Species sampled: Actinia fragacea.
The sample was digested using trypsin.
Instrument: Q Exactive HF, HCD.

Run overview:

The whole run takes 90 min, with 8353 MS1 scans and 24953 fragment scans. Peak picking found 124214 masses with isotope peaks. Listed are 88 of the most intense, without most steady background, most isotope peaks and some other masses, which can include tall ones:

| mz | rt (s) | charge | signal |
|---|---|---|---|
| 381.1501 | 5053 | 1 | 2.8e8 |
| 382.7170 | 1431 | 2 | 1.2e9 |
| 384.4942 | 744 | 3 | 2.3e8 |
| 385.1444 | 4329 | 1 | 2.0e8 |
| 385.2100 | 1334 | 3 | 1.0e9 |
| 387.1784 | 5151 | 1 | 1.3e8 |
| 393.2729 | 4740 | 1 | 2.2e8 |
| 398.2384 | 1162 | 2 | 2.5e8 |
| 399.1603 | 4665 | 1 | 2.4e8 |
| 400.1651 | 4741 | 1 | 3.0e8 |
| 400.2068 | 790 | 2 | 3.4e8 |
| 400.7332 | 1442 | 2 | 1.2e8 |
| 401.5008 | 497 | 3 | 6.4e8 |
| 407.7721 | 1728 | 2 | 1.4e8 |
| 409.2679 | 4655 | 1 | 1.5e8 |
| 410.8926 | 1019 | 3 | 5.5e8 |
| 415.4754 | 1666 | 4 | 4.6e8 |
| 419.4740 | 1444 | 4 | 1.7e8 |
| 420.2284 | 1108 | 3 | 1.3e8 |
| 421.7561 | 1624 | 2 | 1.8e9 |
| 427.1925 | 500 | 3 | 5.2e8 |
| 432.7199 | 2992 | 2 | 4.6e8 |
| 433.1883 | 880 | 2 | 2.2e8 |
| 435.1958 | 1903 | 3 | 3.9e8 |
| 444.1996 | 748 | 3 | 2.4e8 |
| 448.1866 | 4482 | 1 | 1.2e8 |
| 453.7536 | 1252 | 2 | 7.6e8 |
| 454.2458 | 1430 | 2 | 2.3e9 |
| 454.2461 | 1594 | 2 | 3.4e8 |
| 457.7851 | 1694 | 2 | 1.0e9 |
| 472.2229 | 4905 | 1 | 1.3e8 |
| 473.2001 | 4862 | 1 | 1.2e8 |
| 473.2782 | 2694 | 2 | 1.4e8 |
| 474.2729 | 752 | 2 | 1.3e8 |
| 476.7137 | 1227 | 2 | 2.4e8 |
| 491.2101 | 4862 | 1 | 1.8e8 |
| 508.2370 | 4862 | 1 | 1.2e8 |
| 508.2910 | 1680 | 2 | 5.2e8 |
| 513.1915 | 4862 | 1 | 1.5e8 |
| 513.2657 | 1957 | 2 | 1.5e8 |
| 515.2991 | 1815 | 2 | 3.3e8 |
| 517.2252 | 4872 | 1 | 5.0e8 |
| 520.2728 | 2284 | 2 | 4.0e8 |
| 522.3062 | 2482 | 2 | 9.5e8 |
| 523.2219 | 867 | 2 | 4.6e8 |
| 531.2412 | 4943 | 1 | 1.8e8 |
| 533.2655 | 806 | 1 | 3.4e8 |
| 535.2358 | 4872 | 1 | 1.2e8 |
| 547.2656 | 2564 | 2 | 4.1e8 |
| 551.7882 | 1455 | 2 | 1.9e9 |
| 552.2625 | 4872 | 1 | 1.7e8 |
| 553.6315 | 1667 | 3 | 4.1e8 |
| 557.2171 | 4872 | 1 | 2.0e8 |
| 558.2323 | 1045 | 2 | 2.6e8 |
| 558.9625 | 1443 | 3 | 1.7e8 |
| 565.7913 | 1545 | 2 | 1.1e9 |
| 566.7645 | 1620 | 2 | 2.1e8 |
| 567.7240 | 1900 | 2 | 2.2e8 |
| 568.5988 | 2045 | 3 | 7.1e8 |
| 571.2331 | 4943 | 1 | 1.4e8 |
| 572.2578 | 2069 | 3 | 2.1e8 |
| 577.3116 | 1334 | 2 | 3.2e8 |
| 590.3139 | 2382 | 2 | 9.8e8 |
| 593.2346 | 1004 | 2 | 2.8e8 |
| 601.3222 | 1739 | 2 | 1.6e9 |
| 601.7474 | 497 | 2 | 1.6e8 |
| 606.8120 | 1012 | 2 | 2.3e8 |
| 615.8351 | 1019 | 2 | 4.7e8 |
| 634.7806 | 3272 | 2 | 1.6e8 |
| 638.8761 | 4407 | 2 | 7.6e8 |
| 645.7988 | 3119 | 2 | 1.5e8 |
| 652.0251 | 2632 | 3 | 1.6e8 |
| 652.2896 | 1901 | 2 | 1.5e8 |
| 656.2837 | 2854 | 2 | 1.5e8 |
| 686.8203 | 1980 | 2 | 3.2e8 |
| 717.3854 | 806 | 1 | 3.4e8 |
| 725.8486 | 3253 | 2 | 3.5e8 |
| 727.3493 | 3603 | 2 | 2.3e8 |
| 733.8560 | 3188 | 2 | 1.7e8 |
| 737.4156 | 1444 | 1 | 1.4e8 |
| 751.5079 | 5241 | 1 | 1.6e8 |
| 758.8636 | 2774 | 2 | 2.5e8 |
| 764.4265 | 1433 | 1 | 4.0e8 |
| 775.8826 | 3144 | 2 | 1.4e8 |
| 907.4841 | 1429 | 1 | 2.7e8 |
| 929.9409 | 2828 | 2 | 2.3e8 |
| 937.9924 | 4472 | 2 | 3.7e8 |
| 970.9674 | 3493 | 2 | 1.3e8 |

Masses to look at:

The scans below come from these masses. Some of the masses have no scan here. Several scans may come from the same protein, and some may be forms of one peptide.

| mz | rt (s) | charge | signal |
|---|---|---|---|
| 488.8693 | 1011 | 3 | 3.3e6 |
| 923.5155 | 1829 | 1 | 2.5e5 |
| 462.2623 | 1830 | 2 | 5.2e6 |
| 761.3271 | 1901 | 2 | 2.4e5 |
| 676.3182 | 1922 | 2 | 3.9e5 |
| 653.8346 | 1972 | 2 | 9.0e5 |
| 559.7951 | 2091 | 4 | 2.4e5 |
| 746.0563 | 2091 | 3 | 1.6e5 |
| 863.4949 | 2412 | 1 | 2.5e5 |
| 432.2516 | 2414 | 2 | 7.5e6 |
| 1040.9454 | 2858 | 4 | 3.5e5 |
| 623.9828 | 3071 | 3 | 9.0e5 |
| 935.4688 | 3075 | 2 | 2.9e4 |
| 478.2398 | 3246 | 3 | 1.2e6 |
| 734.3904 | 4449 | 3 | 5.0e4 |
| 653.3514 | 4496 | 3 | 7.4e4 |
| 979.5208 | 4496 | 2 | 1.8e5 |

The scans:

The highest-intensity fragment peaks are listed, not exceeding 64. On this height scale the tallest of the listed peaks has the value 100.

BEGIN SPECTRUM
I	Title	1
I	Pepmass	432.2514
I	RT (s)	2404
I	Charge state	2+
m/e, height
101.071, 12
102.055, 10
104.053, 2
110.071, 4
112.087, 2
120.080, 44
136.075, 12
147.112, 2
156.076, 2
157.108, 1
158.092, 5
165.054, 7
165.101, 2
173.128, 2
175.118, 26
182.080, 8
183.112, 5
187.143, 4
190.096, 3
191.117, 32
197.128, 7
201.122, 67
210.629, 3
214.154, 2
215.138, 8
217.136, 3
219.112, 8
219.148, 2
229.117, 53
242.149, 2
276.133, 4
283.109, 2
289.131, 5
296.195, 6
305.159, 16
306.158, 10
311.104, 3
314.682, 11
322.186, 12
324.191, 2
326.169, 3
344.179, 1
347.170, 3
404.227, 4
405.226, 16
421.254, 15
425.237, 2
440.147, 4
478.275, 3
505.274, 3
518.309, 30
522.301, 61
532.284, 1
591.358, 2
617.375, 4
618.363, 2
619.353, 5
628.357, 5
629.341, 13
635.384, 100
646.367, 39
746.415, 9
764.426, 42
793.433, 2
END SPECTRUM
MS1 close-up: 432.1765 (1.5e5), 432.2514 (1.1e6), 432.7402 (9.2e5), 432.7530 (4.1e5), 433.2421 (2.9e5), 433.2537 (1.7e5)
Leading candidate: VEITVFR [0.99]
From: Uncharacterized protein LOC116303960 (LOC116303960, A0A6P8IT64, Actinia tenebrosa)
Peak assignments: 102.055 imm E; 112.087 imm R-17; 120.080 imm F; 157.108 y1-18; 158.092 y1-17; 175.118 y1; 187.143 int IT-28; 197.128 int IT-18; 201.122 a2; 215.138 int IT; 229.117 b2; 305.159 y2-17; 322.186 y2; 324.191 b3-18; 326.169 int EIT-18; 344.179 int EIT; 404.227 y3-17; 421.254 y3; 425.237 b4-18; 505.274 y4-17; 522.301 y4; 617.375 y5-18; 618.363 y5-17; 635.384 y5; 746.415 y6-18; 764.426 y6
Probable co-eluting peptide: AFQLVMR, charge 2, m/z 432.74; its peaks: 219.112 b2; 306.158 y2; 347.170 b3; 405.226 y3; 518.309 y4; 646.367 y5; 793.433 y6

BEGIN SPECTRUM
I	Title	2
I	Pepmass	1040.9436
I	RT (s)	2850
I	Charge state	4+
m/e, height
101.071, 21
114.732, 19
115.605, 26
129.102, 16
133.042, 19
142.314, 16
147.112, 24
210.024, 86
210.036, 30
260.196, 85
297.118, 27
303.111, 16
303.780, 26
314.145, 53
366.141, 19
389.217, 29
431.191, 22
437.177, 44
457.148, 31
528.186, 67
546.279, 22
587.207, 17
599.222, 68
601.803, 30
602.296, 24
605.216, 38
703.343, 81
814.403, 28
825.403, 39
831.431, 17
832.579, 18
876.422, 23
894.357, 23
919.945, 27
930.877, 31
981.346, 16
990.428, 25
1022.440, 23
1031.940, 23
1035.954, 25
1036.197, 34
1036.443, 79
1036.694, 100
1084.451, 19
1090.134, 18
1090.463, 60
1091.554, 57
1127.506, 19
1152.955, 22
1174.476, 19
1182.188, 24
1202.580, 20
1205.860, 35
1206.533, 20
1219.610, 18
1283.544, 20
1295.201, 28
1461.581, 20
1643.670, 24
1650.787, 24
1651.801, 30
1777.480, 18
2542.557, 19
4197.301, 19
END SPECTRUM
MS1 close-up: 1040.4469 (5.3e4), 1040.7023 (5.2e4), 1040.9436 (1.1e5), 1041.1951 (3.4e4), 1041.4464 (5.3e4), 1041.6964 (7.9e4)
Leading candidate: QGQC(cam)AAYLSVC(cam)QHTC(cam)NPDC(cam)ASTPFADEPYKPC(cam)ADIK picked at isotope +1 [0.70] or QGQC(cam)AAYLSVC(cam)QHTC(cam)N(deam)PDC(cam)ASTPFADEPYKPC(cam)ADIK [0.10]
Deamidation and a 13C precursor both add about 1 Da.
From: Uncharacterized protein LOC116303960 (LOC116303960, A0A6P8IT64, Actinia tenebrosa)
Peak assignments (first sequence): 101.071 a1; 129.102 y1-18; 133.042 imm C(cam); 147.112 y1; 260.196 y2; 297.118 b3-17; 303.111 int C(cam)AA; 314.145 b3; 389.217 int PYK; 431.191 int PFAD; 457.148 b4-17; 528.186 b5-17; 546.279 y9(2+); 599.222 b6-17; 601.803 y10-18(2+); 602.296 y10-17(2+); 703.343 y6; 814.403 y7-17; 831.431 y7; 876.422 y15(2+); 919.945 y16(2+); 930.877 b16-18(2+); 1036.197 prec-18(4+); 1036.443 prec-17(4+); 1036.694 prec-17(4+)+i; 1084.451 y19-17(2+); 1090.134 y28(3+); 1090.463 y28(3+)+i; 1091.554 y9; 1152.955 b20-17(2+); 1182.188 y30(3+); 1202.580 y10-18; 1205.860 y31(3+); 1461.581 b26-18(2+); 1650.787 y14; 1651.801 y14+i

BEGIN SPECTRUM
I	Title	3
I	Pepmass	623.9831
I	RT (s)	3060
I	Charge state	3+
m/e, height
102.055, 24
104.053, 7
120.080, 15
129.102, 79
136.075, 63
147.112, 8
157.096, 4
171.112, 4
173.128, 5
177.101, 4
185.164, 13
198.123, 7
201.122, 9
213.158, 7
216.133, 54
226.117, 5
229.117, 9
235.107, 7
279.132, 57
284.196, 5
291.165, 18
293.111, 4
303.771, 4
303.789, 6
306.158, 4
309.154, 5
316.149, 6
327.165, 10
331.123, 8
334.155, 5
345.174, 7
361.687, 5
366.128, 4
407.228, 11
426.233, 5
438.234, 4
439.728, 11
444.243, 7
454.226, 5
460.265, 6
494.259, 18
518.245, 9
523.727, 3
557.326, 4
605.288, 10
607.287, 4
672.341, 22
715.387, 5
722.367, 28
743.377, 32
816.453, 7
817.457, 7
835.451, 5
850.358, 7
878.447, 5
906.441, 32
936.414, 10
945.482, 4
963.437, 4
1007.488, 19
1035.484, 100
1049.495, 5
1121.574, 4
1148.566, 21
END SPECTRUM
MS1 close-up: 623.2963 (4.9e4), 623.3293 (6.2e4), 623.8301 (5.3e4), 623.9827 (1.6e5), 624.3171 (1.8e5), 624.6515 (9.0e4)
Leading candidate: VGFRPDAYEIVESKPY [0.99]
From: Uncharacterized protein LOC116303960 (LOC116303960, A0A6P8IT64, Actinia tenebrosa)
Peak assignments: 102.055 imm E; 120.080 imm F; 129.102 a2; 136.075 imm Y; 157.096 b2; 185.164 int IV-28; 198.123 int SK-18; 201.122 int VE-28; 213.158 int IV; 216.133 int SK; 229.117 int VE; 235.107 int AY; 279.132 y2; 293.111 int YE; 316.149 int VES; 327.165 int ESK-18; 345.174 int ESK; 361.687 y6(2+); 407.228 y3; 444.243 int VESK; 460.265 b4; 494.259 y4; 518.245 b9(2+); 605.288 y5-18; 672.341 b6; 715.387 a7; 722.367 y6; 743.377 b7; 835.451 y7; 878.447 a8; 906.441 b8; 1007.488 a9; 1035.484 b9; 1148.566 b10

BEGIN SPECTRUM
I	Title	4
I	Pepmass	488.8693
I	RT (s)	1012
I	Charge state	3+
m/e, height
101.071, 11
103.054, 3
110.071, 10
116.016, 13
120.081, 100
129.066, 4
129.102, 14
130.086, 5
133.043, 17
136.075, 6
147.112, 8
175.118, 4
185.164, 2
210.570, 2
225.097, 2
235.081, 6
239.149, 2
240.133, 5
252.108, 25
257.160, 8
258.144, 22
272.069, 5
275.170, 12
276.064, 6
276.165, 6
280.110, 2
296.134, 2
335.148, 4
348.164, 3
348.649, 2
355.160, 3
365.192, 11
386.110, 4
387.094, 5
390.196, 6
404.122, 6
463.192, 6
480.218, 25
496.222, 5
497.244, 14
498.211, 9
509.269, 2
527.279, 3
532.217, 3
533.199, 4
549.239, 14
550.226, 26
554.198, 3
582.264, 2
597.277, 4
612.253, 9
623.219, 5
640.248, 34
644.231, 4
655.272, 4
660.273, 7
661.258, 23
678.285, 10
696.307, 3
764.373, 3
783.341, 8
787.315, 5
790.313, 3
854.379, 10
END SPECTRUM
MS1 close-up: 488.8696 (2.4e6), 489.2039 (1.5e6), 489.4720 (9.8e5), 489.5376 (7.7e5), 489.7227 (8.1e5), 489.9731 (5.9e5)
Leading candidate: NHLDC(cam)FQC(cam)DQK [0.99]
From: Uncharacterized protein LOC116303960 (LOC116303960, A0A6P8IT64, Actinia tenebrosa)
Peak assignments: 101.071 imm Q; 110.071 imm H; 120.081 imm F; 129.102 y1-18; 130.086 y1-17; 133.043 imm C(cam); 147.112 y1; 235.081 b2-17; 252.108 b2; 257.160 y2-18; 258.144 y2-17; 275.170 y2; 276.064 int DC(cam); 348.164 b3-17; 365.192 b3; 390.196 y3; 404.122 int QC(cam)D; 463.192 b4-17; 480.218 b4; 532.217 y4-18; 533.199 y4-17; 550.226 y4; 612.253 a5; 623.219 b5-17; 640.248 b5; 660.273 y5-18; 661.258 y5-17; 678.285 y5; 787.315 b6

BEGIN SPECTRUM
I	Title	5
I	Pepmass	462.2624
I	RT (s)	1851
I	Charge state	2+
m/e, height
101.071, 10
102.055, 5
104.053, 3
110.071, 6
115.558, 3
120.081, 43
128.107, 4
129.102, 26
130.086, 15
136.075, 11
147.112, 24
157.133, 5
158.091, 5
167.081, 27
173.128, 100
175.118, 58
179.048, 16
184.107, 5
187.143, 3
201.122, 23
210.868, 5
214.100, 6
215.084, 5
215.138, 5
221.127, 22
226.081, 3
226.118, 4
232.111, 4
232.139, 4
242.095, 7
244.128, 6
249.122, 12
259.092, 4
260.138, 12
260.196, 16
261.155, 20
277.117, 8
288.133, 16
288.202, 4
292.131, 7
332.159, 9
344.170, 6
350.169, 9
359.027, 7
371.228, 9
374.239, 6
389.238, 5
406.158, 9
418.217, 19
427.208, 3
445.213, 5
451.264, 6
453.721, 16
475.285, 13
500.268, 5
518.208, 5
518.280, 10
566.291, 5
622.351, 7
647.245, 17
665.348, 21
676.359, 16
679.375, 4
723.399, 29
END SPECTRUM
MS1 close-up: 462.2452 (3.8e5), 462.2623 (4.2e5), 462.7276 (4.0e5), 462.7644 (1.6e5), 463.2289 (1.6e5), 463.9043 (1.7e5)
Leading candidate: TVTFTINK [0.99]
From: Uncharacterized protein LOC116303960 (LOC116303960, A0A6P8IT64, Actinia tenebrosa)
Peak assignments: 120.081 imm F; 129.102 y1-18; 130.086 y1-17; 147.112 y1; 173.128 a2; 201.122 b2; 244.128 y2-17; 261.155 y2; 332.159 int TFT-18; 350.169 int TFT; 374.239 y3; 475.285 y4; 622.351 y5; 723.399 y6

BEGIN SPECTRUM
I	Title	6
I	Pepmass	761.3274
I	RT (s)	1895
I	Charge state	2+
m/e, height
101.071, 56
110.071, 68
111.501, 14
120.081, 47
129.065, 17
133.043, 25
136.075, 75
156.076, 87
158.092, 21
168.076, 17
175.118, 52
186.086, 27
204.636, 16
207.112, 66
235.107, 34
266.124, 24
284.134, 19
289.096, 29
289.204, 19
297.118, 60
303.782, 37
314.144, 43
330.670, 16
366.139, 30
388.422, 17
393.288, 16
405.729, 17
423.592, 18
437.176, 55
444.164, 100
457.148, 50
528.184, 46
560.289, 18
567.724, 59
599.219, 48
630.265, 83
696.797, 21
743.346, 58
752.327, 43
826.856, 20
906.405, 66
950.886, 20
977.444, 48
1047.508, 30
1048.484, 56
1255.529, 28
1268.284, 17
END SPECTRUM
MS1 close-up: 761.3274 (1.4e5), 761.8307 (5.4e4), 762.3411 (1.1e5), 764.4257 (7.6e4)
Leading candidate: QGQC(cam)AAYLSVC(cam)QH [0.99]
From: Uncharacterized protein LOC116303960 (LOC116303960, A0A6P8IT64, Actinia tenebrosa)
Peak assignments: 101.071 a1; 110.071 imm H; 133.043 imm C(cam); 136.075 imm Y; 156.076 y1; 158.092 a2; 168.076 b2-18; 186.086 b2; 207.112 int AY-28; 235.107 int AY; 266.124 y2-18; 284.134 y2; 289.096 int QC(cam); 297.118 b3-17; 314.144 b3; 444.164 y3; 457.148 b4-17; 528.184 b5-17; 599.219 b6-17; 630.265 y5; 743.346 y6; 752.327 prec-18(2+); 906.405 y7; 977.444 y8; 1048.484 y9

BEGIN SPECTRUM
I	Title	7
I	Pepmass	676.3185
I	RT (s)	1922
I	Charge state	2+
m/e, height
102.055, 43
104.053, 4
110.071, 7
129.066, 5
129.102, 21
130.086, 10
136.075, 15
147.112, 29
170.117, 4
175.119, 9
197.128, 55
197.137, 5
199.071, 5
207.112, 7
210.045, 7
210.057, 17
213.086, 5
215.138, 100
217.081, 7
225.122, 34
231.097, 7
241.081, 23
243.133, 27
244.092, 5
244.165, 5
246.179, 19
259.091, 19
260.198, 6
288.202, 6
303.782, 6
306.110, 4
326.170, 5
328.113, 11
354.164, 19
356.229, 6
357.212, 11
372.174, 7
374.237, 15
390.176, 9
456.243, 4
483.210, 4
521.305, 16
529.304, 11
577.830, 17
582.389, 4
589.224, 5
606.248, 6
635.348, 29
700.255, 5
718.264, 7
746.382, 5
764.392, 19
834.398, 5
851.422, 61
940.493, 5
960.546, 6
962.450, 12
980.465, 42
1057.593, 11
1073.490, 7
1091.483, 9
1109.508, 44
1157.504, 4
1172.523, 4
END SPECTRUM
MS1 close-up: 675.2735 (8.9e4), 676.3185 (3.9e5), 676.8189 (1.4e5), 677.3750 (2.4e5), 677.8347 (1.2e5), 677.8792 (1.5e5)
Leading candidate: ELEESENFQVK [0.99]
From: Uncharacterized protein LOC116303960 (LOC116303960, A0A6P8IT64, Actinia tenebrosa)
Peak assignments: 102.055 a1; 129.102 y1-18; 130.086 y1-17; 147.112 y1; 199.071 int ES-18; 215.138 a2; 217.081 int ES; 225.122 b2-18; 231.097 int EE-28; 241.081 int EE-18; 243.133 b2; 244.092 int EN; 246.179 y2; 259.091 int EE; 354.164 b3-18; 356.229 y3-18; 357.212 y3-17; 372.174 b3; 374.237 y3; 390.176 int NFQ; 483.210 b4-18; 521.305 y4; 635.348 y5; 746.382 y6-18; 764.392 y6; 834.398 y7-17; 851.422 y7; 962.450 y8-18; 980.465 y8; 1109.508 y9

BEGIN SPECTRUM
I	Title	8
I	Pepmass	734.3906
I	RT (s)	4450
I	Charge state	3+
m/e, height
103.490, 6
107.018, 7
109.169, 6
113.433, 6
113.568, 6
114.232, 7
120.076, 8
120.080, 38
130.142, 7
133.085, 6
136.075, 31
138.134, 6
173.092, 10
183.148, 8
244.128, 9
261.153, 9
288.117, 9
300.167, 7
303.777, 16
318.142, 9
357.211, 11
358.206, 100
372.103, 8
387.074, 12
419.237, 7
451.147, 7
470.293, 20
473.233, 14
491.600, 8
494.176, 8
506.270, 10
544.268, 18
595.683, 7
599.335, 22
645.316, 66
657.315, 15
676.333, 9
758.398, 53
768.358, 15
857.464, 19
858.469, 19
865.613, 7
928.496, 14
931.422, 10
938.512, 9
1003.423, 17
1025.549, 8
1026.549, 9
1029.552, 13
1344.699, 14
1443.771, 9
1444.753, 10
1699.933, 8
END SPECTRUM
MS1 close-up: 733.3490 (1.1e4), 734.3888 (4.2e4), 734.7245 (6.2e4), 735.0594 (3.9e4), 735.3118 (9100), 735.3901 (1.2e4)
Leading candidate: DKLIEPLESFTAVITADPNK [0.99]
From: Uncharacterized protein LOC116303960 (LOC116303960, A0A6P8IT64, Actinia tenebrosa)
Peak assignments: 120.080 imm F; 173.092 int TA; 244.128 b2; 261.153 y2; 288.117 int TAD; 357.211 b3; 358.206 y3; 470.293 b4; 473.233 y4; 506.270 y10-18(2+); 544.268 y5; 599.335 b5; 645.316 y6; 758.398 y7; 857.464 y8; 858.469 y8+i; 928.496 y9; 938.512 b8; 1025.549 b9; 1026.549 b9+i; 1029.552 y10; 1344.699 b12; 1443.771 b13

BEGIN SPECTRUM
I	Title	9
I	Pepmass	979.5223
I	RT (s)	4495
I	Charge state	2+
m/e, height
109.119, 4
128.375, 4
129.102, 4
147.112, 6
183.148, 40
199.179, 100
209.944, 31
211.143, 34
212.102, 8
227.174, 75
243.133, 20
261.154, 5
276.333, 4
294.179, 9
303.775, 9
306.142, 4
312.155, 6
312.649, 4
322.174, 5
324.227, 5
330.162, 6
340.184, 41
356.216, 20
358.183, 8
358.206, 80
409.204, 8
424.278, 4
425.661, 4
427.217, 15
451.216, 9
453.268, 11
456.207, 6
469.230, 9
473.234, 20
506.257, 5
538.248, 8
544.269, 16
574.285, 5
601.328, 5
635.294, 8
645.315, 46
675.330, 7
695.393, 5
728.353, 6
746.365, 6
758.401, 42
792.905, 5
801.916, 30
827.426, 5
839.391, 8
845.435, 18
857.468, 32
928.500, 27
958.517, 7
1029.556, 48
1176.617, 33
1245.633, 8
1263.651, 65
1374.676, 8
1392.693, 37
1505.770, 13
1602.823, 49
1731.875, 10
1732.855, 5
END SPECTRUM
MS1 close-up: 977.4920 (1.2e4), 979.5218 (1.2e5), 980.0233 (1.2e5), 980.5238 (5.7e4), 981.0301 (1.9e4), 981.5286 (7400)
Against scan 8, this peptide measures about 243.12 Da lighter. The peaks in common include that scan's y3, y4, y5, y6, y7, y8, y9 and y10. Moved by the same mass: that scan's b4 to 227.174 (b2 here), b5 to 356.216 (b3 here), b8 to 695.393 (b6 here).
Leading candidate: LIEPLESFTAVITADPNK [0.99]
From: Uncharacterized protein LOC116303960 (LOC116303960, A0A6P8IT64, Actinia tenebrosa)
Peak assignments: 129.102 y1-18; 147.112 y1; 183.148 int PL-28; 199.179 a2; 211.143 int PL; 212.102 int PN; 227.174 b2; 243.133 int IE; 261.154 y2; 312.155 int LES-18; 322.174 int IEP-18; 330.162 int LES; 340.184 int IEP; 356.216 b3; 358.206 y3; 427.217 int PLES; 453.268 b4; 456.207 y4-17; 469.230 int EPLE; 473.234 y4; 544.269 y5; 574.285 int PLESF; 645.315 y6; 675.330 int PLESFT; 695.393 b6; 758.401 y7; 792.905 y15-18(2+); 801.916 y15(2+); 857.468 y8; 928.500 y9; 1029.556 y10; 1176.617 y11; 1245.633 y12-18; 1263.651 y12; 1374.676 y13-18; 1392.693 y13; 1505.770 y14; 1602.823 y15; 1731.875 y16

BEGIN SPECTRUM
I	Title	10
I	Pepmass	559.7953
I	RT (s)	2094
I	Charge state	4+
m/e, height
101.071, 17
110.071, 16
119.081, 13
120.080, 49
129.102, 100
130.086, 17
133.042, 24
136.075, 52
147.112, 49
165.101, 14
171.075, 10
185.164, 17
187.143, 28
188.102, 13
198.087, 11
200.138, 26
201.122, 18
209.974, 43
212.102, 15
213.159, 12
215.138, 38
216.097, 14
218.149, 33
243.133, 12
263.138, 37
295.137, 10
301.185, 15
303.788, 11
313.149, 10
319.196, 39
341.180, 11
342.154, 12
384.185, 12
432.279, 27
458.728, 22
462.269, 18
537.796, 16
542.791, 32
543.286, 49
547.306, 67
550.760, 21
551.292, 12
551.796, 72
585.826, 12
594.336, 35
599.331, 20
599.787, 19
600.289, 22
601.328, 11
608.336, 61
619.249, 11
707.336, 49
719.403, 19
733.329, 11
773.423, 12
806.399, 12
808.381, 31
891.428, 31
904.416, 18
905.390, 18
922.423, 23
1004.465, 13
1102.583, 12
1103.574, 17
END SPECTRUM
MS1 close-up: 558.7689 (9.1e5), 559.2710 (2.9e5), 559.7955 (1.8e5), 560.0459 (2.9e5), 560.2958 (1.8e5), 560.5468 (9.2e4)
Leading candidate: KGYLKEPNTAIVNTC(cam)DLTAK [0.99]
From: Uncharacterized protein LOC116303960 (LOC116303960, A0A6P8IT64, Actinia tenebrosa)
Peak assignments: 129.102 y1-18; 130.086 y1-17; 133.042 imm C(cam); 136.075 imm Y; 147.112 y1; 185.164 int IV-28; 187.143 int LT-28; 188.102 int NT-28; 198.087 int NT-18; 200.138 y2-18; 201.122 y2-17; 212.102 int PN; 213.159 int IV; 215.138 int LT; 216.097 int NT; 218.149 y2; 295.137 int PNT-18; 301.185 y3-18; 313.149 int PNT; 319.196 y3; 384.185 int PNTA; 432.279 y4; 462.269 b4; 542.791 b10-18(2+); 543.286 b10-17(2+); 547.306 y5; 551.796 b10(2+); 599.331 b11-18(2+); 608.336 b11(2+); 707.336 y6; 719.403 b6; 808.381 y7; 904.416 y8-18; 922.423 y8; 1004.465 y9-17; 1102.583 b10

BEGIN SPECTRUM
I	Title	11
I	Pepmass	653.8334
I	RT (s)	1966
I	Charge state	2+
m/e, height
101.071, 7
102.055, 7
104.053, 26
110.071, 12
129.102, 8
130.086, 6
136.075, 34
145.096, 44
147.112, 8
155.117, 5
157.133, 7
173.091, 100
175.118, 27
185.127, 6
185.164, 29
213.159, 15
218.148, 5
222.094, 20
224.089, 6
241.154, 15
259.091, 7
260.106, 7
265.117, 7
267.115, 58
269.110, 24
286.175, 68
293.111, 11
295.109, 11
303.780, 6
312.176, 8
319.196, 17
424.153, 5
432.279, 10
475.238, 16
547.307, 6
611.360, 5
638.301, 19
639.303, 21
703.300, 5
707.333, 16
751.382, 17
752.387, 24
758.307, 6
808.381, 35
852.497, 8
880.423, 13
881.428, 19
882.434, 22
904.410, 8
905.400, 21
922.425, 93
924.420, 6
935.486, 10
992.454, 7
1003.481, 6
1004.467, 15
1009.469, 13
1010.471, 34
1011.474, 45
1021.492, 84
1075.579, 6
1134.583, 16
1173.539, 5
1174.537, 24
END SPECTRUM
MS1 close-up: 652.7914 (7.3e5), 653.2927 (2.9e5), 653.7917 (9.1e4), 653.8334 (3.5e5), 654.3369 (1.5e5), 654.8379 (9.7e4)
Against scan 10, the neutral mass is about 929.50 Da lighter. Recurring here: that scan's y1, y2, y3, y4, y5, y6, y7 and y8.
Leading candidate: TAIVNTC(cam)DLTAK [0.99]
From: Uncharacterized protein LOC116303960 (LOC116303960, A0A6P8IT64, Actinia tenebrosa)
Peak assignments: 129.102 y1-18; 130.086 y1-17; 145.096 a2; 147.112 y1; 157.133 int AI-28; 173.091 b2; 185.127 int AI; 185.164 int IV-28; 213.159 int IV; 218.148 y2; 286.175 b3; 319.196 y3; 432.279 y4; 547.307 y5; 707.333 y6; 808.381 y7; 904.410 y8-18; 905.400 y8-17; 922.425 y8; 1003.481 y9-18; 1004.467 y9-17; 1021.492 y9; 1134.583 y10

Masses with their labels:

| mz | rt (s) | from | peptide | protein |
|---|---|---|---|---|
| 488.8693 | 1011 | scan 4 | NHLDC(cam)FQC(cam)DQK | Uncharacterized protein LOC116303960 (A0A6P8IT64) |
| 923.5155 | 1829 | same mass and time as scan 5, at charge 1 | TVTFTINK | Uncharacterized protein LOC116303960 (A0A6P8IT64) |
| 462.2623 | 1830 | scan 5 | TVTFTINK | Uncharacterized protein LOC116303960 (A0A6P8IT64) |
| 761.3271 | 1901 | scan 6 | QGQC(cam)AAYLSVC(cam)QH | Uncharacterized protein LOC116303960 (A0A6P8IT64) |
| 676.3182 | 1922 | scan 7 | ELEESENFQVK | Uncharacterized protein LOC116303960 (A0A6P8IT64) |
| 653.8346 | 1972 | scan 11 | TAIVNTC(cam)DLTAK | Uncharacterized protein LOC116303960 (A0A6P8IT64) |
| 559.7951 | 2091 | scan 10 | KGYLKEPNTAIVNTC(cam)DLTAK | Uncharacterized protein LOC116303960 (A0A6P8IT64) |
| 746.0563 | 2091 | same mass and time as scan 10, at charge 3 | KGYLKEPNTAIVNTC(cam)DLTAK | Uncharacterized protein LOC116303960 (A0A6P8IT64) |
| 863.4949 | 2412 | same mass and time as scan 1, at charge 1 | VEITVFR | Uncharacterized protein LOC116303960 (A0A6P8IT64) |
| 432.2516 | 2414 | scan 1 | VEITVFR | Uncharacterized protein LOC116303960 (A0A6P8IT64) |
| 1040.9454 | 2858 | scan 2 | QGQC(cam)AAYLSVC(cam)QHTC(cam)NPDC(cam)ASTPFADEPYKPC(cam)ADIK picked at isotope +1 (uncertain) | Uncharacterized protein LOC116303960 (A0A6P8IT64) |
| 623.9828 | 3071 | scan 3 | VGFRPDAYEIVESKPY | Uncharacterized protein LOC116303960 (A0A6P8IT64) |
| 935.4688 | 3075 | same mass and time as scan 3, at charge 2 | VGFRPDAYEIVESKPY | Uncharacterized protein LOC116303960 (A0A6P8IT64) |
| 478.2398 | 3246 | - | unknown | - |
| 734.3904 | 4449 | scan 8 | DKLIEPLESFTAVITADPNK | Uncharacterized protein LOC116303960 (A0A6P8IT64) |
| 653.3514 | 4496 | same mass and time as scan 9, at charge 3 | LIEPLESFTAVITADPNK | Uncharacterized protein LOC116303960 (A0A6P8IT64) |
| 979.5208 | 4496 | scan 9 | LIEPLESFTAVITADPNK | Uncharacterized protein LOC116303960 (A0A6P8IT64) |

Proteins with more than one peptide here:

- Scans 1, 2, 3, 4, 5, 6, 7, 8, 9, 10 and 11: 11 peptides of Uncharacterized protein LOC116303960 (LOC116303960, A0A6P8IT64, Actinia tenebrosa). These scans cover residues 44-54, 57-92, 243-270, 531-537, 590-600, 651-670 and 740-755 of its 1577 residues.